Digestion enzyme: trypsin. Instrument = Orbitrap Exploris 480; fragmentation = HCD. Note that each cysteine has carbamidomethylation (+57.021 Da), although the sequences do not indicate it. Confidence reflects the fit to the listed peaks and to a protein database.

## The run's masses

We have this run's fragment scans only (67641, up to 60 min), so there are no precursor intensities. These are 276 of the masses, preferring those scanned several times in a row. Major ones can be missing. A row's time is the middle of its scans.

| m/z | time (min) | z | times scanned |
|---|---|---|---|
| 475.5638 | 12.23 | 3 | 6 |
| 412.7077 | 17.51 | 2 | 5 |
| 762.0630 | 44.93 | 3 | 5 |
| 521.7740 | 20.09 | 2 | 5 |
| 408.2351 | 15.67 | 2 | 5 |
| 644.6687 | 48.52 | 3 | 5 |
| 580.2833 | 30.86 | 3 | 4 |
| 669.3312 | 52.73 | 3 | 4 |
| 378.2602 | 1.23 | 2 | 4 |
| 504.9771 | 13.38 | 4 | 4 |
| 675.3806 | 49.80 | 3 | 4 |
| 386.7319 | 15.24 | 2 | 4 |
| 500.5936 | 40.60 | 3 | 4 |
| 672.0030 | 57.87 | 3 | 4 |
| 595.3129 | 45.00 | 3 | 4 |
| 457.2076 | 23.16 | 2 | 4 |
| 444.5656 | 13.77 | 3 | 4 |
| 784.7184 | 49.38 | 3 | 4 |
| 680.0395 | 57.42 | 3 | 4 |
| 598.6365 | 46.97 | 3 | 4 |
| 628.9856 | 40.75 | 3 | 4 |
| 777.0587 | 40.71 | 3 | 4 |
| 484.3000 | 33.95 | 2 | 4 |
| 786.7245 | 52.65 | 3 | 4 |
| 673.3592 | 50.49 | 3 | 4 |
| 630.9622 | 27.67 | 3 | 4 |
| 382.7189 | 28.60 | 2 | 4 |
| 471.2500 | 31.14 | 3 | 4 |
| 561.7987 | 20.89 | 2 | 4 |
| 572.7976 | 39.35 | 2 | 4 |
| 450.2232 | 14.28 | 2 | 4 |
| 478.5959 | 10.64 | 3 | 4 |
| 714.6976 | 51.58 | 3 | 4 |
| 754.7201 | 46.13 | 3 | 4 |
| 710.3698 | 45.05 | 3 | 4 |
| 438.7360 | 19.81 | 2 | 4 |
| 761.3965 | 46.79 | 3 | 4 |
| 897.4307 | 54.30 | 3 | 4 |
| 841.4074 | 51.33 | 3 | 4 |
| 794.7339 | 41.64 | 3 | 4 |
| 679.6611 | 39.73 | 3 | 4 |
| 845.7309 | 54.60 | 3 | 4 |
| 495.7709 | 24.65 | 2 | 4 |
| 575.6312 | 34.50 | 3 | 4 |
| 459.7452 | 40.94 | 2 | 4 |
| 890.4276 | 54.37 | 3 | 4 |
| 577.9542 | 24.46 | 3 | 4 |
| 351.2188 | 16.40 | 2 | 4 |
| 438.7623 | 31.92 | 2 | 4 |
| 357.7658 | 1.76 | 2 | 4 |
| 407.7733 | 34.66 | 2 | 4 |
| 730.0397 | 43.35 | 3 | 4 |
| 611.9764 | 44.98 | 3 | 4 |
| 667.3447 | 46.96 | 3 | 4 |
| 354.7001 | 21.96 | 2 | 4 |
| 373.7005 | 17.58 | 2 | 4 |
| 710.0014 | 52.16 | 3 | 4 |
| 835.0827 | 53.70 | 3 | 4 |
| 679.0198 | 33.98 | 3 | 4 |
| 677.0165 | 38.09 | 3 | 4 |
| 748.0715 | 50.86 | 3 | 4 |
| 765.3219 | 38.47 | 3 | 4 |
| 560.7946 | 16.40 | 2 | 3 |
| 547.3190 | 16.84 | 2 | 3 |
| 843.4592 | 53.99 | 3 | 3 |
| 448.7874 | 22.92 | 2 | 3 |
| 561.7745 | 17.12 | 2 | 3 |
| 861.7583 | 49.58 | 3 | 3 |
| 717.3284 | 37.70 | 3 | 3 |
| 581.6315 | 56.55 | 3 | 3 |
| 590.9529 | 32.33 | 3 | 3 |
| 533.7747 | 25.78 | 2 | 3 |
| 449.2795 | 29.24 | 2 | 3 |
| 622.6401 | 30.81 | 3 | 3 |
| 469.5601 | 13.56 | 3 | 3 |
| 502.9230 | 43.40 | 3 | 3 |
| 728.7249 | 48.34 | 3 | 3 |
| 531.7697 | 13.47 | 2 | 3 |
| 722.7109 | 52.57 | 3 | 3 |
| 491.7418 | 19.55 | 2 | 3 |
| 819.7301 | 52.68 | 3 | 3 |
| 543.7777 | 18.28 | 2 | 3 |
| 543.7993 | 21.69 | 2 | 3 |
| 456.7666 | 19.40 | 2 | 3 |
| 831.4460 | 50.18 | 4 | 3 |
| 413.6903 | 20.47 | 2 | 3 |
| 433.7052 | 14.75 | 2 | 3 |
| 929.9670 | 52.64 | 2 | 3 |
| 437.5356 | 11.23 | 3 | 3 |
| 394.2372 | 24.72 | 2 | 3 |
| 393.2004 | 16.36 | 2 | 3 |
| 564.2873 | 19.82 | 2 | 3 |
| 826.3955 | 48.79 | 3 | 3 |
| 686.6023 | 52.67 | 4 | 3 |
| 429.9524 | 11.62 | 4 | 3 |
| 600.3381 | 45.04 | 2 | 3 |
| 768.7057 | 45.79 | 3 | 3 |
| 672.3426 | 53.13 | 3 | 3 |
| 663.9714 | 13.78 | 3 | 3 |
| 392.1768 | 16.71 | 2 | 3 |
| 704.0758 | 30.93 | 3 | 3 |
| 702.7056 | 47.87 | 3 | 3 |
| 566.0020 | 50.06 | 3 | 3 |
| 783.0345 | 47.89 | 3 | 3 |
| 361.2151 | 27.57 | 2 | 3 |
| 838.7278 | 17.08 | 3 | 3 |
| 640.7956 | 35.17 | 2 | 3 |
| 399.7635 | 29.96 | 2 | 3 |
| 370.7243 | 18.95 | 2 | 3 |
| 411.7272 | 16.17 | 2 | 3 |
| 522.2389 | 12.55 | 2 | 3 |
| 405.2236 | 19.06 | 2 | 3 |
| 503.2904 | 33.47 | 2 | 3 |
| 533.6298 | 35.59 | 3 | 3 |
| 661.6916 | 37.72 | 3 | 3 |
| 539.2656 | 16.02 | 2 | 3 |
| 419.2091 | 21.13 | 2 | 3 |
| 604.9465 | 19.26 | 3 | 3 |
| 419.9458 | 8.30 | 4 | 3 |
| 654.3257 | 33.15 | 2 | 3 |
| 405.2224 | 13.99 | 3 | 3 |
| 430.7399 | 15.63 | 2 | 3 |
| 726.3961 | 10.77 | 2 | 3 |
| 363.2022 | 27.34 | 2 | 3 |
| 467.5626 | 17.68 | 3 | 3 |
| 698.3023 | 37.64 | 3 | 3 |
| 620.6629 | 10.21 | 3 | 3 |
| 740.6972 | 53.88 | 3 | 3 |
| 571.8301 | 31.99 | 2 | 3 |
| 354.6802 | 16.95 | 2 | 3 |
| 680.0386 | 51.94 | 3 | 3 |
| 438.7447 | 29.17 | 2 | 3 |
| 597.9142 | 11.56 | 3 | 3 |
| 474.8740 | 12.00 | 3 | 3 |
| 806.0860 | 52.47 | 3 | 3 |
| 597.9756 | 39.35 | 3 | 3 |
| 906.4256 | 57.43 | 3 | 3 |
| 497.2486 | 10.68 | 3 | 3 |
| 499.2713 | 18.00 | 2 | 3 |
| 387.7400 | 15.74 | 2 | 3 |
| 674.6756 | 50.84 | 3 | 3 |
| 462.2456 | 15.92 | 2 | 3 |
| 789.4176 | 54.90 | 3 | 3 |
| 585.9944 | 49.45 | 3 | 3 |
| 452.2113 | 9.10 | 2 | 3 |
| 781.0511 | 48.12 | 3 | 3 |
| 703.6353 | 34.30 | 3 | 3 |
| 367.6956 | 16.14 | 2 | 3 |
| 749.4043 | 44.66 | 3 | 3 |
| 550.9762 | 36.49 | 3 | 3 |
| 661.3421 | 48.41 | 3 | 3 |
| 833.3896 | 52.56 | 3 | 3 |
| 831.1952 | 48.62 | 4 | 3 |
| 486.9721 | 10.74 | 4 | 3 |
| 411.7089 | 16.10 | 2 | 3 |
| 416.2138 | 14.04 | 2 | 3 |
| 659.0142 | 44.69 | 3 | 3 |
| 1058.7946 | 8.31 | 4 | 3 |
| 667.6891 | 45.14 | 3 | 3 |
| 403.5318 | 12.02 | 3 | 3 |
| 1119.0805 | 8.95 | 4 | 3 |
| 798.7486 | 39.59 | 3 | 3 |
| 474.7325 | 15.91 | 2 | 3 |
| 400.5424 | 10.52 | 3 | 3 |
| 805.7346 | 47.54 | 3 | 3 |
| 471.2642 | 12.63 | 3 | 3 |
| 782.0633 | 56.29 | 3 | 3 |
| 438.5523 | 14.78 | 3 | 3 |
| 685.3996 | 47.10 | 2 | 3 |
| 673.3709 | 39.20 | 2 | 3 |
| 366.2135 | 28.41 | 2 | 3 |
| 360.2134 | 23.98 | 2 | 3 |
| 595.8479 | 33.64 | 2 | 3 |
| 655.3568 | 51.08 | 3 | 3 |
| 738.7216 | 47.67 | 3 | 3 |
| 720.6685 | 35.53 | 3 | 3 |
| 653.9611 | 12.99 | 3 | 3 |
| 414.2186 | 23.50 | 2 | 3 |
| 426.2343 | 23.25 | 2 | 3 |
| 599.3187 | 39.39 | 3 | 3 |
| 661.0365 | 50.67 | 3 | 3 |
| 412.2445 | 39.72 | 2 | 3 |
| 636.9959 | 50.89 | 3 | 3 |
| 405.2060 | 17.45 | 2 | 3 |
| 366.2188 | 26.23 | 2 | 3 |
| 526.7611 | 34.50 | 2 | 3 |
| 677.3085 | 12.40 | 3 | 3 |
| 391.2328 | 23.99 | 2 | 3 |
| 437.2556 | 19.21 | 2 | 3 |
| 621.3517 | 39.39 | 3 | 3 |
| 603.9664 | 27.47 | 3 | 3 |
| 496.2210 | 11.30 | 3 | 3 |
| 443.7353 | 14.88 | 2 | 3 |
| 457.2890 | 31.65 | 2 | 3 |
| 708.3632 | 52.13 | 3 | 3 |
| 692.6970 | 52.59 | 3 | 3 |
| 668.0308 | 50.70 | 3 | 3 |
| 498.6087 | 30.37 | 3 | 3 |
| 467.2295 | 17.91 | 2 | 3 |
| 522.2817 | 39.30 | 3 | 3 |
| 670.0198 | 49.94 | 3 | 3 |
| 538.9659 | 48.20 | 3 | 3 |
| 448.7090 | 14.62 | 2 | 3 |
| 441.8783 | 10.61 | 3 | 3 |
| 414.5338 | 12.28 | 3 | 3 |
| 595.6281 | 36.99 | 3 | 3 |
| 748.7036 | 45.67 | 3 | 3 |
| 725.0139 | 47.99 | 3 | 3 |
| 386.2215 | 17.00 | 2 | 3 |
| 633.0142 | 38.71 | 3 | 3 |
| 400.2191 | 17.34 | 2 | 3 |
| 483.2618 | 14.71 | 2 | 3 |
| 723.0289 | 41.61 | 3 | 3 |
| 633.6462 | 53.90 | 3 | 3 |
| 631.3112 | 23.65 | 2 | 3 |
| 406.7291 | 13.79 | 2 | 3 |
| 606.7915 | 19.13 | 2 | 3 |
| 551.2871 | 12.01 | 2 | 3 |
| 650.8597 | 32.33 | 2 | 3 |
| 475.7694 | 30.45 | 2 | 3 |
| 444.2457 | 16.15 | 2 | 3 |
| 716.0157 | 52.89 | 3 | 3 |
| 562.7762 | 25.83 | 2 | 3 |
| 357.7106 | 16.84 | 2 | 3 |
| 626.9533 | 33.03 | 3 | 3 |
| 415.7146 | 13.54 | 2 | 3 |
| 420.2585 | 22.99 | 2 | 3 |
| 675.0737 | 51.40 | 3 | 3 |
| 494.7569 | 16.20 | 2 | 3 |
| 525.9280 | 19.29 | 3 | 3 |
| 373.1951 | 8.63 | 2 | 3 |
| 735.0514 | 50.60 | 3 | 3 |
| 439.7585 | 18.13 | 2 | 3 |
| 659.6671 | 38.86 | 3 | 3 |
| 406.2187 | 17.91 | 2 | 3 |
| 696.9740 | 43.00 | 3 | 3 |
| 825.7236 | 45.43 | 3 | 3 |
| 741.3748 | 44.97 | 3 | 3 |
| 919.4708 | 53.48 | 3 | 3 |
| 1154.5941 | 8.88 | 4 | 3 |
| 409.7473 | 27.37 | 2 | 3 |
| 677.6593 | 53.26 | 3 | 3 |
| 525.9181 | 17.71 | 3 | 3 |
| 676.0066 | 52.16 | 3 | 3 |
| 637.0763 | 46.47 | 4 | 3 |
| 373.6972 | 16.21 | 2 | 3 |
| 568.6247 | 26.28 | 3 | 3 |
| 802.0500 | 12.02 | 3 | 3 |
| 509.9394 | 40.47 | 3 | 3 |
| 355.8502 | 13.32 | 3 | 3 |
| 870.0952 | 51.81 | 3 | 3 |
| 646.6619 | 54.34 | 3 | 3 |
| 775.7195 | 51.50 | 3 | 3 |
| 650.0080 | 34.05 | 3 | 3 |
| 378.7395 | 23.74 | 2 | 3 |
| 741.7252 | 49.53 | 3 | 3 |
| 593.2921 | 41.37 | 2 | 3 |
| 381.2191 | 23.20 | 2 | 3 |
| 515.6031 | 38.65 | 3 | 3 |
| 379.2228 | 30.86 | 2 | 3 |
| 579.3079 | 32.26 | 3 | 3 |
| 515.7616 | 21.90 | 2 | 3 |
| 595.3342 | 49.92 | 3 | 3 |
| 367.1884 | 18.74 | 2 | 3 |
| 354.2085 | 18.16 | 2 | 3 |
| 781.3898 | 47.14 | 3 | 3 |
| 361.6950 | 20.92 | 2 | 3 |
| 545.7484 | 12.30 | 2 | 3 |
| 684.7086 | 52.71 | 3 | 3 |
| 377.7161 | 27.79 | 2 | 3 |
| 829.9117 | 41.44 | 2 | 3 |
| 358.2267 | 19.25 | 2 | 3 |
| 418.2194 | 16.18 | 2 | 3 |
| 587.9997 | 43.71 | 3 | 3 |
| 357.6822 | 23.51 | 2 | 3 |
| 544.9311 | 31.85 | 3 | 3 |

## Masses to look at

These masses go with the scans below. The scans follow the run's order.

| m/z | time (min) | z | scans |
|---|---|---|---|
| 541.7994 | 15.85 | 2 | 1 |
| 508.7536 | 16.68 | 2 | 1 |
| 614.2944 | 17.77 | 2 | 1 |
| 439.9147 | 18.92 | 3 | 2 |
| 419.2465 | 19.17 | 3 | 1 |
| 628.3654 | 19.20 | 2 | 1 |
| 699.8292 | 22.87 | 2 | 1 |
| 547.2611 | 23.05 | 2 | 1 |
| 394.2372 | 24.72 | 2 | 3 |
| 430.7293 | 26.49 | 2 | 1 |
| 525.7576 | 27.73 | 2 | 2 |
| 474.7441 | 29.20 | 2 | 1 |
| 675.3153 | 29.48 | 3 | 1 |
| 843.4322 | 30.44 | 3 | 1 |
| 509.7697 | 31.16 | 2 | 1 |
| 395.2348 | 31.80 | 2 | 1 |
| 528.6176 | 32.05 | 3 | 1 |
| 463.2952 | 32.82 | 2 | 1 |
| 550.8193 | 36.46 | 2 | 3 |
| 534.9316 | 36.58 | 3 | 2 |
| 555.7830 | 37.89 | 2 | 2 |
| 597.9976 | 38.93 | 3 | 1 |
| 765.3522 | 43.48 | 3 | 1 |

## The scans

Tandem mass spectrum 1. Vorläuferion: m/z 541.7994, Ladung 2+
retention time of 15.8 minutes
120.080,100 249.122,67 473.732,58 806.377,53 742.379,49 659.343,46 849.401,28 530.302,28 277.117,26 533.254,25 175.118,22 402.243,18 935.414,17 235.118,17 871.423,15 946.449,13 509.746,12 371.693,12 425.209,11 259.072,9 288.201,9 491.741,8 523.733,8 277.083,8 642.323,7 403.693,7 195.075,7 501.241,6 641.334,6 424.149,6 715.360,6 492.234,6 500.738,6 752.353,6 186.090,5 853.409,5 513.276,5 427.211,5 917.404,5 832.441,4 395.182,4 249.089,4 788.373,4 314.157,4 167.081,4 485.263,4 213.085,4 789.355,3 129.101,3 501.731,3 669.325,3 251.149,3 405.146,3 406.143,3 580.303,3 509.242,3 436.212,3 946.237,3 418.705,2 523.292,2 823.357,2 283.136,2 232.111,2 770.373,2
Ion assignments: nothing assigned
Candidate: unidentified

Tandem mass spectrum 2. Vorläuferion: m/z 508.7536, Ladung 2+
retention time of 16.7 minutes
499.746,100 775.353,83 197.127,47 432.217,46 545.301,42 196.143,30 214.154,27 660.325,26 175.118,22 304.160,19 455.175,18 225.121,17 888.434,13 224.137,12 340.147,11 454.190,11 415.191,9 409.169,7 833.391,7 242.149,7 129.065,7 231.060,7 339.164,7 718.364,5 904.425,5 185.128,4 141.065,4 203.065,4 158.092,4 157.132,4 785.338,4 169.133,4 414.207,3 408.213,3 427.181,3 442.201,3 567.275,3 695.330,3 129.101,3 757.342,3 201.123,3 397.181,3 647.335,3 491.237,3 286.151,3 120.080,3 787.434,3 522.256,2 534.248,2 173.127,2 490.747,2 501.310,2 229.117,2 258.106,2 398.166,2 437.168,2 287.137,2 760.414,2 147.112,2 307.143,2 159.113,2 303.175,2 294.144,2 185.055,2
Ion assignments:
| m/z | ion |
|---|---|
| 175.12 | y1 +R |
| 304.16 | y2 +E |
| 432.22 | y3 +Q |
| 545.30 | y4 +I |
| 660.33 | y5 +D |
| 775.35 | y6 +D |
| 888.43 | y7 +L |
| 242.15 | b2 +QL |
| 158.09 | y1-NH3 |
| 286.15 | y2-H2O |
| 414.21 | y3-H2O |
| 415.19 | y3-NH3 |
| 757.34 | y6-H2O |
| 224.14 | b2-H2O |
| 225.12 | b2-NH3 |
| 339.16 | b3-H2O |
| 340.15 | b3-NH3 |
| 454.19 | b4-H2O |
| 455.18 | b4-NH3 |
| 567.28 | b5-H2O |
| 695.33 | b6-H2O |
| 214.15 | a2 |
| 499.75 | precursor-H2O 2+ |
| 201.12 | int(LD-CO) |
| 203.07 | int(DD-CO) |
| 229.12 | int(LD) |
| 231.06 | int(DD) |
| 258.11 | int(QE) |
Candidate: QLDDIQER, probability 99%

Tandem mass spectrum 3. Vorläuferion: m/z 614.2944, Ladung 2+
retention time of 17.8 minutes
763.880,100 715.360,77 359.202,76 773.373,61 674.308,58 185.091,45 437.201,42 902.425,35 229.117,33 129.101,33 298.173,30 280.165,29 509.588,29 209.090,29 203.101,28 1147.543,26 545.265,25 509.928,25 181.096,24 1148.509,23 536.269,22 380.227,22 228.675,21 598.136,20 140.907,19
Ion assignments:
| m/z | ion |
|---|---|
| 359.20 | y3 +PSR |
| 545.27 | y5 +AD |
| 674.31 | y6 +E |
| 773.37 | y7 +V |
| 902.43 | y8 +E |
| 209.09 | b2-H2O |
| 437.20 | b4-H2O |
| 536.27 | b5-H2O |
| 298.17 | a3 |
| 185.09 | int(PS) |
| 229.12 | int(VE) |
Candidate: EPVEVEADPSR, probability 99%

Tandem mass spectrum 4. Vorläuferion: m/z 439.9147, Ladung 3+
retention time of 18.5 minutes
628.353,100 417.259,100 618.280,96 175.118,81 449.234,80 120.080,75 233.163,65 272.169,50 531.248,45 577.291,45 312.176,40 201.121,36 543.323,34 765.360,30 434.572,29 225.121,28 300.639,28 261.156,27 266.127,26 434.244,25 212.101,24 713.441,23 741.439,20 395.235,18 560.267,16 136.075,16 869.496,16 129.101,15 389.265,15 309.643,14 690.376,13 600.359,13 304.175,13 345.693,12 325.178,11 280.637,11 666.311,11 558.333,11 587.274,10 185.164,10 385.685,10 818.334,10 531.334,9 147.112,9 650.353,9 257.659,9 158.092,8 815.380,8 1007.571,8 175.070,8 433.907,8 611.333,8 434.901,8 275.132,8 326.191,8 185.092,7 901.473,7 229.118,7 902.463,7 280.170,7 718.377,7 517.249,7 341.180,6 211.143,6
Ion assignments:
| m/z | ion |
|---|---|
| 175.12 | y1 +R |
| 312.18 | y2 +H |
| 449.23 | y3 +H |
| 225.12 | y3 2+ |
| 577.29 | y4 +Q |
| 690.38 | y5 +L |
| 345.69 | y5 2+ |
| 901.47 | y7 +PN |
| 304.18 | b2 +RF |
| 417.26 | b3 +L |
| 257.66 | b4 2+ +P |
| 628.35 | b5 +N |
| 741.44 | b6 +L |
| 869.50 | b7 +Q |
| 158.09 | y1-NH3 |
| 560.27 | y4-NH3 |
| 280.64 | y4-NH3 2+ |
| 611.33 | b5-NH3 |
| 389.27 | a3 |
| 600.36 | a5 |
| 713.44 | a6 |
| 433.91 | precursor-H2O 3+ |
| 211.14 | int(LP) |
| 212.10 | int(PN) |
| 233.16 | int(FL-CO) |
| 261.16 | int(FL) |
| 120.08 | F immonium |
Candidate: RFLPNLQHHR, probability 99%

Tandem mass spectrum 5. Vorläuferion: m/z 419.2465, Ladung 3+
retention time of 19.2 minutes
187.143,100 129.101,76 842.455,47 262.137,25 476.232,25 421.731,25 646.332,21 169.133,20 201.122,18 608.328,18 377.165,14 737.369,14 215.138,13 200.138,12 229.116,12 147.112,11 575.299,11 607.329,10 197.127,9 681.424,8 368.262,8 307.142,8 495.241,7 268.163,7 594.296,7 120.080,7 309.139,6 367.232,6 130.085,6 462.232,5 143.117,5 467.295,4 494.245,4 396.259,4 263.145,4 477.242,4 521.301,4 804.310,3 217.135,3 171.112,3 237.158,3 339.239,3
Ion assignments:
| m/z | ion |
|---|---|
| 147.11 | y1 +K |
| 262.14 | y2 +D |
| 377.17 | y3 +D |
| 476.23 | y4 +V |
| 575.30 | y5 +V |
| 646.33 | y6 +A |
| 842.46 | y8 +PV |
| 421.73 | y8 2+ |
| 521.30 | y10 2+ +AK |
| 215.14 | b2 +TI |
| 681.42 | b7 |
| 129.10 | y1-H2O |
| 130.09 | y1-NH3 |
| 197.13 | b2-H2O |
| 268.16 | b3-H2O |
| 396.26 | b4-H2O |
| 187.14 | a2 |
| 143.12 | int(VA-CO) |
| 171.11 | int(VA) |
| 200.14 | int(AK) |
| 367.23 | int(PVAV) |
Candidate: TIAKPVAVVDDK, probability 99%

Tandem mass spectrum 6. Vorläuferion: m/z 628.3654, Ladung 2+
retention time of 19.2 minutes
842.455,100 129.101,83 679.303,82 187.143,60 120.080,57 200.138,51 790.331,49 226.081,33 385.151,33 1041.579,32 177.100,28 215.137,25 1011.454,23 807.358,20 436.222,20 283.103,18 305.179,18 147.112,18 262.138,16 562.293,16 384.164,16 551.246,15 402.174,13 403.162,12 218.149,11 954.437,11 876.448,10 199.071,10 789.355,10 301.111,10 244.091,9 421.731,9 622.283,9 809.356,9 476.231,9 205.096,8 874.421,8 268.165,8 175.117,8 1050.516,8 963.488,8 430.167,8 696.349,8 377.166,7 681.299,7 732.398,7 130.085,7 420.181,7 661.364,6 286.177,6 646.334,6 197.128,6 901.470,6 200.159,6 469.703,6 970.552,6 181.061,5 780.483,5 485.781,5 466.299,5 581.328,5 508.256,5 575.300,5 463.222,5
The same neutral mass as scan 5, at another charge and at about the same time. Shared peaks include scan 5's y1, y2, y3, y4, y5, y6, y8 and y8 2+.
Ion assignments:
| m/z | ion |
|---|---|
| 147.11 | y1 +K |
| 262.14 | y2 +D |
| 377.17 | y3 +D |
| 476.23 | y4 +V |
| 575.30 | y5 +V |
| 646.33 | y6 +A |
| 842.46 | y8 +PV |
| 421.73 | y8 2+ |
| 970.55 | y9 +K |
| 485.78 | y9 2+ |
| 1041.58 | y10 +A |
| 215.14 | b2 +TI |
| 286.18 | b3 +A |
| 780.48 | b8 |
| 129.10 | y1-H2O |
| 130.09 | y1-NH3 |
| 197.13 | b2-H2O |
| 268.17 | b3-H2O |
| 187.14 | a2 |
| 466.30 | int(PVAVV) |
| 581.33 | int(PVAVVD) |
Candidate: TIAKPVAVVDDK, probability 99%

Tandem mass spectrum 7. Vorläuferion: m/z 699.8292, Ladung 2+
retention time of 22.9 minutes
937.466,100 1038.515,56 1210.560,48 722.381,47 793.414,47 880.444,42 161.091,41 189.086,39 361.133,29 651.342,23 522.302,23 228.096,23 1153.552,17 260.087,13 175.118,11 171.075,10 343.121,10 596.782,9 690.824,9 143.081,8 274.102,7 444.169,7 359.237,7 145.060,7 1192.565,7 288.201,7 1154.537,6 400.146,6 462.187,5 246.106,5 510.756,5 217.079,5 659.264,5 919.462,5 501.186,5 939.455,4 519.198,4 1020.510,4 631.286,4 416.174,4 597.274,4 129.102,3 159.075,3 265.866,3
Ion assignments:
| m/z | ion |
|---|---|
| 175.12 | y1 +R |
| 288.20 | y2 +L |
| 359.24 | y3 +A |
| 522.30 | y4 +Y |
| 651.34 | y5 +E |
| 722.38 | y6 +A |
| 793.41 | y7 +A |
| 880.44 | y8 +S |
| 937.47 | y9 +G |
| 1038.52 | y10 +T |
| 1153.55 | y11 +D |
| 1210.56 | y12 +G |
| 189.09 | b2 +TS |
| 246.11 | b3 +G |
| 361.13 | b4 +D |
| 519.20 | b6 +TG |
| 919.46 | y9-H2O |
| 1020.51 | y10-H2O |
| 510.76 | y10-H2O 2+ |
| 596.78 | y12-H2O 2+ |
| 597.27 | y12-NH3 2+ |
| 171.08 | b2-H2O |
| 228.10 | b3-H2O |
| 343.12 | b4-H2O |
| 444.17 | b5-H2O |
| 501.19 | b6-H2O |
| 659.26 | b8-H2O |
| 161.09 | a2 |
| 690.82 | precursor-H2O 2+ |
| 143.08 | int(AA) |
| 145.06 | int(SG) |
| 159.08 | int(TG) |
| 217.08 | int(DT) |
| 260.09 | int(SGD) |
| 274.10 | int(GDT) |
Candidate: TSGDTGSAAEYALR, probability 99%

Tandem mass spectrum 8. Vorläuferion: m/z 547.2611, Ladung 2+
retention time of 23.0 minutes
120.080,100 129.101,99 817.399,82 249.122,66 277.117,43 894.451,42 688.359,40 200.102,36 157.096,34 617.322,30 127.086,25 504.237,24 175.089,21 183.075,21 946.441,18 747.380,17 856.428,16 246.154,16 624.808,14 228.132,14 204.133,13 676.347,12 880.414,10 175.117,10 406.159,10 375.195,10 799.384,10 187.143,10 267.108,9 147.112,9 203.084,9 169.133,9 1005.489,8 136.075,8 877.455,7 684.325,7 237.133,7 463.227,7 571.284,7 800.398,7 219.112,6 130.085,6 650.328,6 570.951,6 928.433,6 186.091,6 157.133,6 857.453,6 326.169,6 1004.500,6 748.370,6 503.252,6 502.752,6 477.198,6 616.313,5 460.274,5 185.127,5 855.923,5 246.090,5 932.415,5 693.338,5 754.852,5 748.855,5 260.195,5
Ion assignments:
| m/z | ion |
|---|---|
| 175.12 | y1 +R |
| 246.15 | y2 +A |
| 375.20 | y3 +E |
| 504.24 | y4 +E |
| 617.32 | y5 +L |
| 688.36 | y6 +A |
| 817.40 | y7 +E |
| 946.44 | y8 +E |
| 277.12 | b2 +FE |
| 406.16 | b3 +E |
| 477.20 | b4 +A |
| 799.38 | y7-H2O |
| 928.43 | y8-H2O |
| 249.12 | a2 |
| 157.13 | int(AL-CO) |
| 185.13 | int(AL) |
| 120.08 | F immonium |
Candidate: FEEALEEAR, probability 99%

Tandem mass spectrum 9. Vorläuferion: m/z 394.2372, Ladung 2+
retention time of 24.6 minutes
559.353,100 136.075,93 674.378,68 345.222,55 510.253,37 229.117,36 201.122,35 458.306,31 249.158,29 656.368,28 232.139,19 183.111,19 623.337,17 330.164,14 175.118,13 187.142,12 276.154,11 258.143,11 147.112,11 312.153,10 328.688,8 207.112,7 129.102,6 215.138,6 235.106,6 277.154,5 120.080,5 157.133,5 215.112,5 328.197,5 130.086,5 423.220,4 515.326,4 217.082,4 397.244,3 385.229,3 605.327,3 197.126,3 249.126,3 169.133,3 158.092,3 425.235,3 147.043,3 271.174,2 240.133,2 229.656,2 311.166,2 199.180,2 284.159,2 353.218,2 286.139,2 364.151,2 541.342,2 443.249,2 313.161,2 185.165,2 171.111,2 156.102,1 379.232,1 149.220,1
Ion assignments:
| m/z | ion |
|---|---|
| 175.12 | y1 +R |
| 232.14 | y2 +G |
| 345.22 | y3 +I |
| 458.31 | y4 +L |
| 229.66 | y4 2+ |
| 559.35 | y5 +T |
| 674.38 | y6 +D |
| 229.12 | b2 +LD |
| 330.16 | b3 +T |
| 443.25 | b4 +L |
| 158.09 | y1-NH3 |
| 215.11 | y2-NH3 |
| 328.20 | y3-NH3 |
| 541.34 | y5-H2O |
| 271.17 | y5-H2O 2+ |
| 656.37 | y6-H2O |
| 328.69 | y6-H2O 2+ |
| 312.15 | b3-H2O |
| 425.24 | b4-H2O |
| 201.12 | a2 |
| 385.23 | precursor-H2O 2+ |
| 171.11 | int(IG) |
| 187.14 | int(TL-CO) |
| 197.13 | int(TL-H2O) |
| 215.14 | int(TL) |
| 217.08 | int(DT) |
Candidate: LDTLIGR, probability 80% / LDTLLGR, probability 5% / IDTILGR, probability 5% / IDTLLGR, probability 5%
Leucine and isoleucine cannot be told apart here.

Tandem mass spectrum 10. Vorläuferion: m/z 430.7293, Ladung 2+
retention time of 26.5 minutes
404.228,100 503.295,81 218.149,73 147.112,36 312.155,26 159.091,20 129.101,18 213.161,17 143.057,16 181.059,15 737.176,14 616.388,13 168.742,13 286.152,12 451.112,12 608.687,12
Ion assignments:
| m/z | ion |
|---|---|
| 147.11 | y1 +K |
| 218.15 | y2 +A |
| 404.23 | y3 +W |
| 503.30 | y4 +V |
| 129.10 | y1-H2O |
| 213.16 | int(IV) |
| 286.15 | int(VW) |
| 159.09 | W immonium |
Candidate: EDIVWAK, probability 98%

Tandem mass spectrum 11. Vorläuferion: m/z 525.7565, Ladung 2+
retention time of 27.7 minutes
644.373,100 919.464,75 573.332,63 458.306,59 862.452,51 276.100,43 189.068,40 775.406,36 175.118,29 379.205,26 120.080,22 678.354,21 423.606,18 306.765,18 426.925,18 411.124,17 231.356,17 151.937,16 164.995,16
Ion assignments:
| m/z | ion |
|---|---|
| 175.12 | y1 +R |
| 458.31 | y4 +AVI |
| 573.33 | y5 +D |
| 644.37 | y6 +A |
| 775.41 | y7 +M |
| 862.45 | y8 +S |
| 919.46 | y9 +G |
| 189.07 | b2 +MG |
| 276.10 | b3 +S |
| 379.21 | y7-H2O 2+ |
Candidate: MGSMADAVIR, probability 99%

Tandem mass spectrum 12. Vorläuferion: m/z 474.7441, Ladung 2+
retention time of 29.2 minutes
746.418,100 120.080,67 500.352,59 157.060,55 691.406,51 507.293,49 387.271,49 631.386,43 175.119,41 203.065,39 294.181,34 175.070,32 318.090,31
Ion assignments:
| m/z | ion |
|---|---|
| 175.12 | y1 +R |
| 387.27 | y3 +IV |
| 500.35 | y4 +L |
| 631.39 | y5 +M |
| 746.42 | y6 +D |
| 203.07 | b2 +SD |
| 318.09 | b3 +D |
| 175.07 | a2 |
Candidate: SDDMLIVR, probability 99%

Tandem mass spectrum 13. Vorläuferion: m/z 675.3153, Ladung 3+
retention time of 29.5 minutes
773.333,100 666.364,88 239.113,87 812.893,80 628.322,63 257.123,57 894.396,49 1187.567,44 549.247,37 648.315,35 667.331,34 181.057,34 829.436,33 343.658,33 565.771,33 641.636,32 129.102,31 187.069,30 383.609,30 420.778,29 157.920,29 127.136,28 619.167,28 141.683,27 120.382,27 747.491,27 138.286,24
Ion assignments:
| m/z | ion |
|---|---|
| 549.25 | y4 |
| 343.66 | y5 2+ +H |
| 773.33 | y6 +S |
| 565.77 | y9 2+ +PFI |
| 1187.57 | y10 +G |
| 641.64 | y16 3+ |
| 239.11 | b2 +TH |
| 894.40 | b8 |
Candidate: THQNQDLGPFISHEMNR, probability 85%

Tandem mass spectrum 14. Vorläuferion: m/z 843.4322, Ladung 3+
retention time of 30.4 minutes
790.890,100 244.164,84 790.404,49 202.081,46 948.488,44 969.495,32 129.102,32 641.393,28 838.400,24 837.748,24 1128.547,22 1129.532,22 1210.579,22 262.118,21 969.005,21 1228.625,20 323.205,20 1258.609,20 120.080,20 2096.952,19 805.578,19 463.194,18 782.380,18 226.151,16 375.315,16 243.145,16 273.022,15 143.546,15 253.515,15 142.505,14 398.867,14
Ion assignments:
| m/z | ion |
|---|---|
| 244.16 | y2 +PK |
| 641.39 | y6 |
| 1128.55 | y10 |
| 790.40 | y14 2+ |
| 969.01 | y17 2+ +PLF |
| 202.08 | b2 +SN |
| 463.19 | b4 +FN |
| 948.49 | b8 |
| 129.10 | y1-H2O |
| 323.21 | int(PPK) |
| 120.08 | F immonium |
Candidate: SNFNKPLFPPKEDEENGLVQPK isolated at M+1, probability 50% / SNFNKPLFPPKEDEEN[Deamidated]GLVQPK, probability 35%
Deamidation and a 13C precursor both add about 1 Da.

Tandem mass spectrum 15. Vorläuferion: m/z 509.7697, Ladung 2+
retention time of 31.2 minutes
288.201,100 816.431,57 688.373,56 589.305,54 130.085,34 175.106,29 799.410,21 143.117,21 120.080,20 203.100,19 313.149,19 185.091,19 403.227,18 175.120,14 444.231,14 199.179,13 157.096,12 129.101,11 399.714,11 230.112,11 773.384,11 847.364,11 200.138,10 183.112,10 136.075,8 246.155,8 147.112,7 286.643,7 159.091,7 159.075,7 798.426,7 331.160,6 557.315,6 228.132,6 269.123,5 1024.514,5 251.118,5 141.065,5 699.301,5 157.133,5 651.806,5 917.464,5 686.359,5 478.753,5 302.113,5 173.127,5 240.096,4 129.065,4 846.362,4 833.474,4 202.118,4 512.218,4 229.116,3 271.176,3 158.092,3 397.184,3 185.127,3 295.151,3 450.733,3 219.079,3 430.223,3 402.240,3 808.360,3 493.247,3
Ion assignments:
| m/z | ion |
|---|---|
| 175.12 | y1 +R |
| 288.20 | y2 +I |
| 403.23 | y3 +D |
| 589.31 | y4 +W |
| 688.37 | y5 +V |
| 816.43 | y6 +Q |
| 203.10 | b2 +TT |
| 331.16 | b3 +Q |
| 430.22 | b4 +V |
| 158.09 | y1-NH3 |
| 271.18 | y2-NH3 |
| 286.64 | y4-NH3 2+ |
| 798.43 | y6-H2O |
| 799.41 | y6-NH3 |
| 399.71 | y6-H2O 2+ |
| 450.73 | y7-NH3 2+ |
| 185.09 | b2-H2O |
| 313.15 | b3-H2O |
| 175.11 | a2 |
| 200.14 | int(QV-CO) |
| 202.12 | int(TQ-CO) |
| 228.13 | int(QV) |
| 229.12 | int(DI) |
| 230.11 | int(TQ) |
| 302.11 | int(WD) |
| 159.09 | W immonium |
Candidate: TTQVWDIR, probability 99%

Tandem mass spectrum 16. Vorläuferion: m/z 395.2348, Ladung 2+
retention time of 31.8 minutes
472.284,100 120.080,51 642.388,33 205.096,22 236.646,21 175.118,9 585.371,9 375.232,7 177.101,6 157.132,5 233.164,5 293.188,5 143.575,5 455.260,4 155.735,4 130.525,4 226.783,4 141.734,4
Ion assignments:
| m/z | ion |
|---|---|
| 175.12 | y1 +R |
| 375.23 | y3 +TV |
| 472.28 | y4 +P |
| 236.65 | y4 2+ |
| 585.37 | y5 +L |
| 293.19 | y5 2+ |
| 642.39 | y6 +G |
| 205.10 | b2 +FG |
| 455.26 | y4-NH3 |
| 177.10 | a2 |
| 120.08 | F immonium |
Candidate: FGLPTVR, probability 95%

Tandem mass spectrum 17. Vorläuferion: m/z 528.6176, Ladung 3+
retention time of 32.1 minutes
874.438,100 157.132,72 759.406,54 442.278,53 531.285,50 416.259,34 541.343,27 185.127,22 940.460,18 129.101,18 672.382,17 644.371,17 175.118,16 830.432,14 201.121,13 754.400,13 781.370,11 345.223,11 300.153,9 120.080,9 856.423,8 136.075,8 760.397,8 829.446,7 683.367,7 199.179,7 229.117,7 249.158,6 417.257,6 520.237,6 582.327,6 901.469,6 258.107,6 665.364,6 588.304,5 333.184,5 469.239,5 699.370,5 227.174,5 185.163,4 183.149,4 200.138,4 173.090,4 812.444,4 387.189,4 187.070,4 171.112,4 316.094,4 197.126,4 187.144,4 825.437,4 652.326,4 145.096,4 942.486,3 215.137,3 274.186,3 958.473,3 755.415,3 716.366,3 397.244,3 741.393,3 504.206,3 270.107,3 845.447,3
Ion assignments:
| m/z | ion |
|---|---|
| 175.12 | y1 +R |
| 274.19 | y2 +V |
| 345.22 | y3 +A |
| 416.26 | y4 +A |
| 531.29 | y5 +D |
| 644.37 | y6 +L |
| 759.41 | y7 +D |
| 830.43 | y8 +A |
| 901.47 | y9 +A |
| 469.24 | b4 |
| 582.33 | b5 +L |
| 683.37 | b6 +T |
| 754.40 | b7 +A |
| 825.44 | b8 +A |
| 940.46 | b9 +D |
| 741.39 | y7-H2O |
| 120.08 | b2-H2O 2+ |
| 665.36 | b6-H2O |
| 333.18 | b6-H2O 2+ |
| 258.11 | int(AAD) |
| 300.15 | int(ADL) |
Candidate: KQPDLTAADLDAAVR, probability 99%

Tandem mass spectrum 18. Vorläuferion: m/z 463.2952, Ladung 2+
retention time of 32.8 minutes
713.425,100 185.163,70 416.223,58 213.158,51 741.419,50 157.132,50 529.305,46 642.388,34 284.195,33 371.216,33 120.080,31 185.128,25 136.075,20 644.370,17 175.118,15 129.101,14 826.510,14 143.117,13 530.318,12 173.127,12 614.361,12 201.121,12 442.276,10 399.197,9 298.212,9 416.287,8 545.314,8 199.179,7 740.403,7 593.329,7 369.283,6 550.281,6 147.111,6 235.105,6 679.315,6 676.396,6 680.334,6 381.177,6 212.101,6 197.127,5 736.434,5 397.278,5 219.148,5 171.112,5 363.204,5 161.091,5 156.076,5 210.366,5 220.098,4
Ion assignments:
| m/z | ion |
|---|---|
| 175.12 | y1 +R |
| 416.22 | y4 +PGS |
| 529.31 | y5 +L |
| 642.39 | y6 +I |
| 713.43 | y7 +A |
| 826.51 | y8 +L |
| 213.16 | b2 +VL |
| 284.20 | b3 +A |
| 397.28 | b4 +I |
| 399.20 | y4-NH3 |
| 185.16 | a2 |
| 369.28 | a4 |
| 157.13 | int(LA-CO) |
| 185.13 | int(LA) |
| 298.21 | int(LAI) |
Candidate: VLAILPGSR, probability 99%

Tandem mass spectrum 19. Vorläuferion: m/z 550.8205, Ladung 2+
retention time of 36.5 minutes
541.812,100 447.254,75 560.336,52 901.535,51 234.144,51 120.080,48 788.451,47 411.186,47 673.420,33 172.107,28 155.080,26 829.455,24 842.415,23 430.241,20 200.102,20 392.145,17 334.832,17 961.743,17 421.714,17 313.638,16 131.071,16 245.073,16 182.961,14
Ion assignments:
| m/z | ion |
|---|---|
| 234.14 | y2 +SK |
| 447.25 | y5 +GGV |
| 560.34 | y6 +L |
| 673.42 | y7 +L |
| 788.45 | y8 +D |
| 901.54 | y9 +I |
| 200.10 | b2 +QA |
| 411.19 | b4-NH3 |
| 172.11 | a2 |
| 541.81 | precursor-H2O 2+ |
Candidate: QAIDLLGGVSK, probability 50% / QALDLLGGVSK, probability 50%
Leucine and isoleucine cannot be told apart here.

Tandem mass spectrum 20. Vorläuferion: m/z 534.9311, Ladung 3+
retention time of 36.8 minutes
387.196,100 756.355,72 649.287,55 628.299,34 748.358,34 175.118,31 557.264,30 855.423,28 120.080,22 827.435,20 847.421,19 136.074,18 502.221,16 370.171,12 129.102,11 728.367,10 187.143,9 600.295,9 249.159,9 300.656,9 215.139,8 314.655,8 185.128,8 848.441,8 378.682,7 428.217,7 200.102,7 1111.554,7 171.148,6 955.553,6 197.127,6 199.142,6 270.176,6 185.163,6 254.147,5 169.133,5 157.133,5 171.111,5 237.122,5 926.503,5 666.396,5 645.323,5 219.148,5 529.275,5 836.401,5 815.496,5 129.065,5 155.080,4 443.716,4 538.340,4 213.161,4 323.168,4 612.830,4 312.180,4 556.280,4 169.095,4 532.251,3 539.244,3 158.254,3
Ion assignments:
| m/z | ion |
|---|---|
| 175.12 | y1 +R |
| 387.20 | y3 +PD |
| 502.22 | y4 +D |
| 649.29 | y5 +F |
| 748.36 | y6 +V |
| 847.42 | y7 +V |
| 557.26 | b5 |
| 628.30 | b6 +A |
| 314.66 | b6 2+ |
| 756.36 | b7 +Q |
| 378.68 | b7 2+ |
| 855.42 | b8 +V |
| 428.22 | b8 2+ |
| 370.17 | y3-NH3 |
| 728.37 | a7 |
| 827.44 | a8 |
| 157.13 | int(LA-CO) |
| 171.11 | int(GL) |
| 171.15 | int(VV-CO) |
| 185.13 | int(LA) |
| 199.14 | int(VV) |
| 200.10 | int(AQ) |
| 120.08 | F immonium |
Candidate: DRDGLAQVVFDPDR, probability 90%

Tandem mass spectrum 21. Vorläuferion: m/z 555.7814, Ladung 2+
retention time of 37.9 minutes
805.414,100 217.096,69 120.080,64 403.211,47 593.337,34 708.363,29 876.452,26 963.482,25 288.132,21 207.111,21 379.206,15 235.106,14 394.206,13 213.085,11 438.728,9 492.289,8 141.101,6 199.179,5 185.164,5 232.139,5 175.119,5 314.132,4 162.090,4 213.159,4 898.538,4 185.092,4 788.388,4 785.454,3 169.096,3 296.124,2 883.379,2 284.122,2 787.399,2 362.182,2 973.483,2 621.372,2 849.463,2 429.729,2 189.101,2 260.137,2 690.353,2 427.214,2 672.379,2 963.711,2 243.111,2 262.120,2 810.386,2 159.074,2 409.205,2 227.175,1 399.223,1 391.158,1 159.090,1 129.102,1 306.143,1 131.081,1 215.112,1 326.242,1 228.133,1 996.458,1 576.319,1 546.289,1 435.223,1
Ion assignments:
| m/z | ion |
|---|---|
| 175.12 | y1 +R |
| 232.14 | y2 +G |
| 379.21 | y3 +F |
| 492.29 | y4 +I |
| 593.34 | y5 +T |
| 708.36 | y6 +D |
| 805.41 | y7 +P |
| 403.21 | y7 2+ |
| 876.45 | y8 +A |
| 438.73 | y8 2+ |
| 963.48 | y9 +S |
| 235.11 | b2 +FS |
| 306.14 | b3 +A |
| 215.11 | y2-NH3 |
| 362.18 | y3-NH3 |
| 690.35 | y6-H2O |
| 787.40 | y7-H2O |
| 788.39 | y7-NH3 |
| 394.21 | y7-H2O 2+ |
| 217.10 | b2-H2O |
| 288.13 | b3-H2O |
| 207.11 | a2 |
| 131.08 | int(SA-CO) |
| 141.10 | int(AP-CO) |
| 159.07 | int(SA) |
| 169.10 | int(AP) |
| 185.09 | int(PD-CO) |
| 213.09 | int(PD) |
| 284.12 | int(APD) |
| 296.12 | int(PDT-H2O) |
| 314.13 | int(PDT) |
| 427.21 | int(PDTI) |
| 120.08 | F immonium |
Candidate: FSAPDTIFGR, probability 99%

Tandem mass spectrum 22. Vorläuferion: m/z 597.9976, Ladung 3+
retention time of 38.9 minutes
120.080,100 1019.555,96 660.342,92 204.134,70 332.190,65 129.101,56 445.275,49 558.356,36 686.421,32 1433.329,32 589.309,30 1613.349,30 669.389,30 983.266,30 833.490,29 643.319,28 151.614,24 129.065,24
Ion assignments:
| m/z | ion |
|---|---|
| 204.13 | y2 +GK |
| 332.19 | y3 +Q |
| 445.28 | y4 +I |
| 558.36 | y5 +L |
| 686.42 | y6 +Q |
| 833.49 | y7 +F |
| 1019.56 | y9 +GE |
| 589.31 | b5 |
| 660.34 | b6 +A |
| 129.10 | y1-H2O |
| 669.39 | y6-NH3 |
| 120.08 | b2-H2O 2+ |
| 643.32 | b6-NH3 |
Candidate: KQFGQAIGEFQLIQGK, probability 99%

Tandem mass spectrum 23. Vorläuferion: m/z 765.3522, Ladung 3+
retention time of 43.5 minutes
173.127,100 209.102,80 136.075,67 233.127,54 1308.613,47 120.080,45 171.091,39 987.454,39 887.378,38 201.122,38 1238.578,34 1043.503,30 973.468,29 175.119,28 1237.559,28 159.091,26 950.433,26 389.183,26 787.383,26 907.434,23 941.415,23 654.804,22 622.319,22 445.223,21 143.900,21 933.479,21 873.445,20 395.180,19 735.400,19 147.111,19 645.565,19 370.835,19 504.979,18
Ion assignments:
| m/z | ion |
|---|---|
| 175.12 | y1 +R |
| 622.32 | y4 +NWF |
| 735.40 | y5 +I |
| 1237.56 | y9 |
| 1308.61 | y10 +A |
| 654.80 | y10 2+ |
| 950.43 | y16 2+ |
| 209.10 | b2 +HA |
| 395.18 | b3 +W |
| 887.38 | b8 |
| 120.08 | F immonium |
| 136.08 | Y immonium |
| 159.09 | W immonium |
Candidate: HAWSGYNAVASYDHINWFR, probability 90%

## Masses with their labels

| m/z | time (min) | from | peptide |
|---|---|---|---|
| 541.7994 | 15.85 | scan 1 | unlabelled |
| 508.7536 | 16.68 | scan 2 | QLDDIQER |
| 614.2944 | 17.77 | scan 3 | EPVEVEADPSR |
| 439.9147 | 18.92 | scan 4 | RFLPNLQHHR |
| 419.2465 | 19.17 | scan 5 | TIAKPVAVVDDK |
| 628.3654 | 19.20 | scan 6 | TIAKPVAVVDDK |
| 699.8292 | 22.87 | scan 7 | TSGDTGSAAEYALR |
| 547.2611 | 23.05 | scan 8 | FEEALEEAR |
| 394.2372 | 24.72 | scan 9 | LDTLIGR (I or L uncertain) |
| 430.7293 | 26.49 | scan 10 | EDIVWAK |
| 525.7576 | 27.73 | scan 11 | MGSMADAVIR |
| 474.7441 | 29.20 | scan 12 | SDDMLIVR |
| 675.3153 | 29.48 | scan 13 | THQNQDLGPFISHEMNR |
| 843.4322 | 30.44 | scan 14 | SNFNKPLFPPKEDEENGLVQPK isolated at M+1 (uncertain) |
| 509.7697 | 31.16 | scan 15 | TTQVWDIR |
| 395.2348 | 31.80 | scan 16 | FGLPTVR |
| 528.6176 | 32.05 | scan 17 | KQPDLTAADLDAAVR |
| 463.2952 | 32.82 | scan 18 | VLAILPGSR |
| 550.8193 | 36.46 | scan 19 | QAIDLLGGVSK (I or L uncertain) |
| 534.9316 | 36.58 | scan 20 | DRDGLAQVVFDPDR |
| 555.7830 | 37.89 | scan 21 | FSAPDTIFGR |
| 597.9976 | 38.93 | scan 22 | KQFGQAIGEFQLIQGK |
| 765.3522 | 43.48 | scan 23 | HAWSGYNAVASYDHINWFR |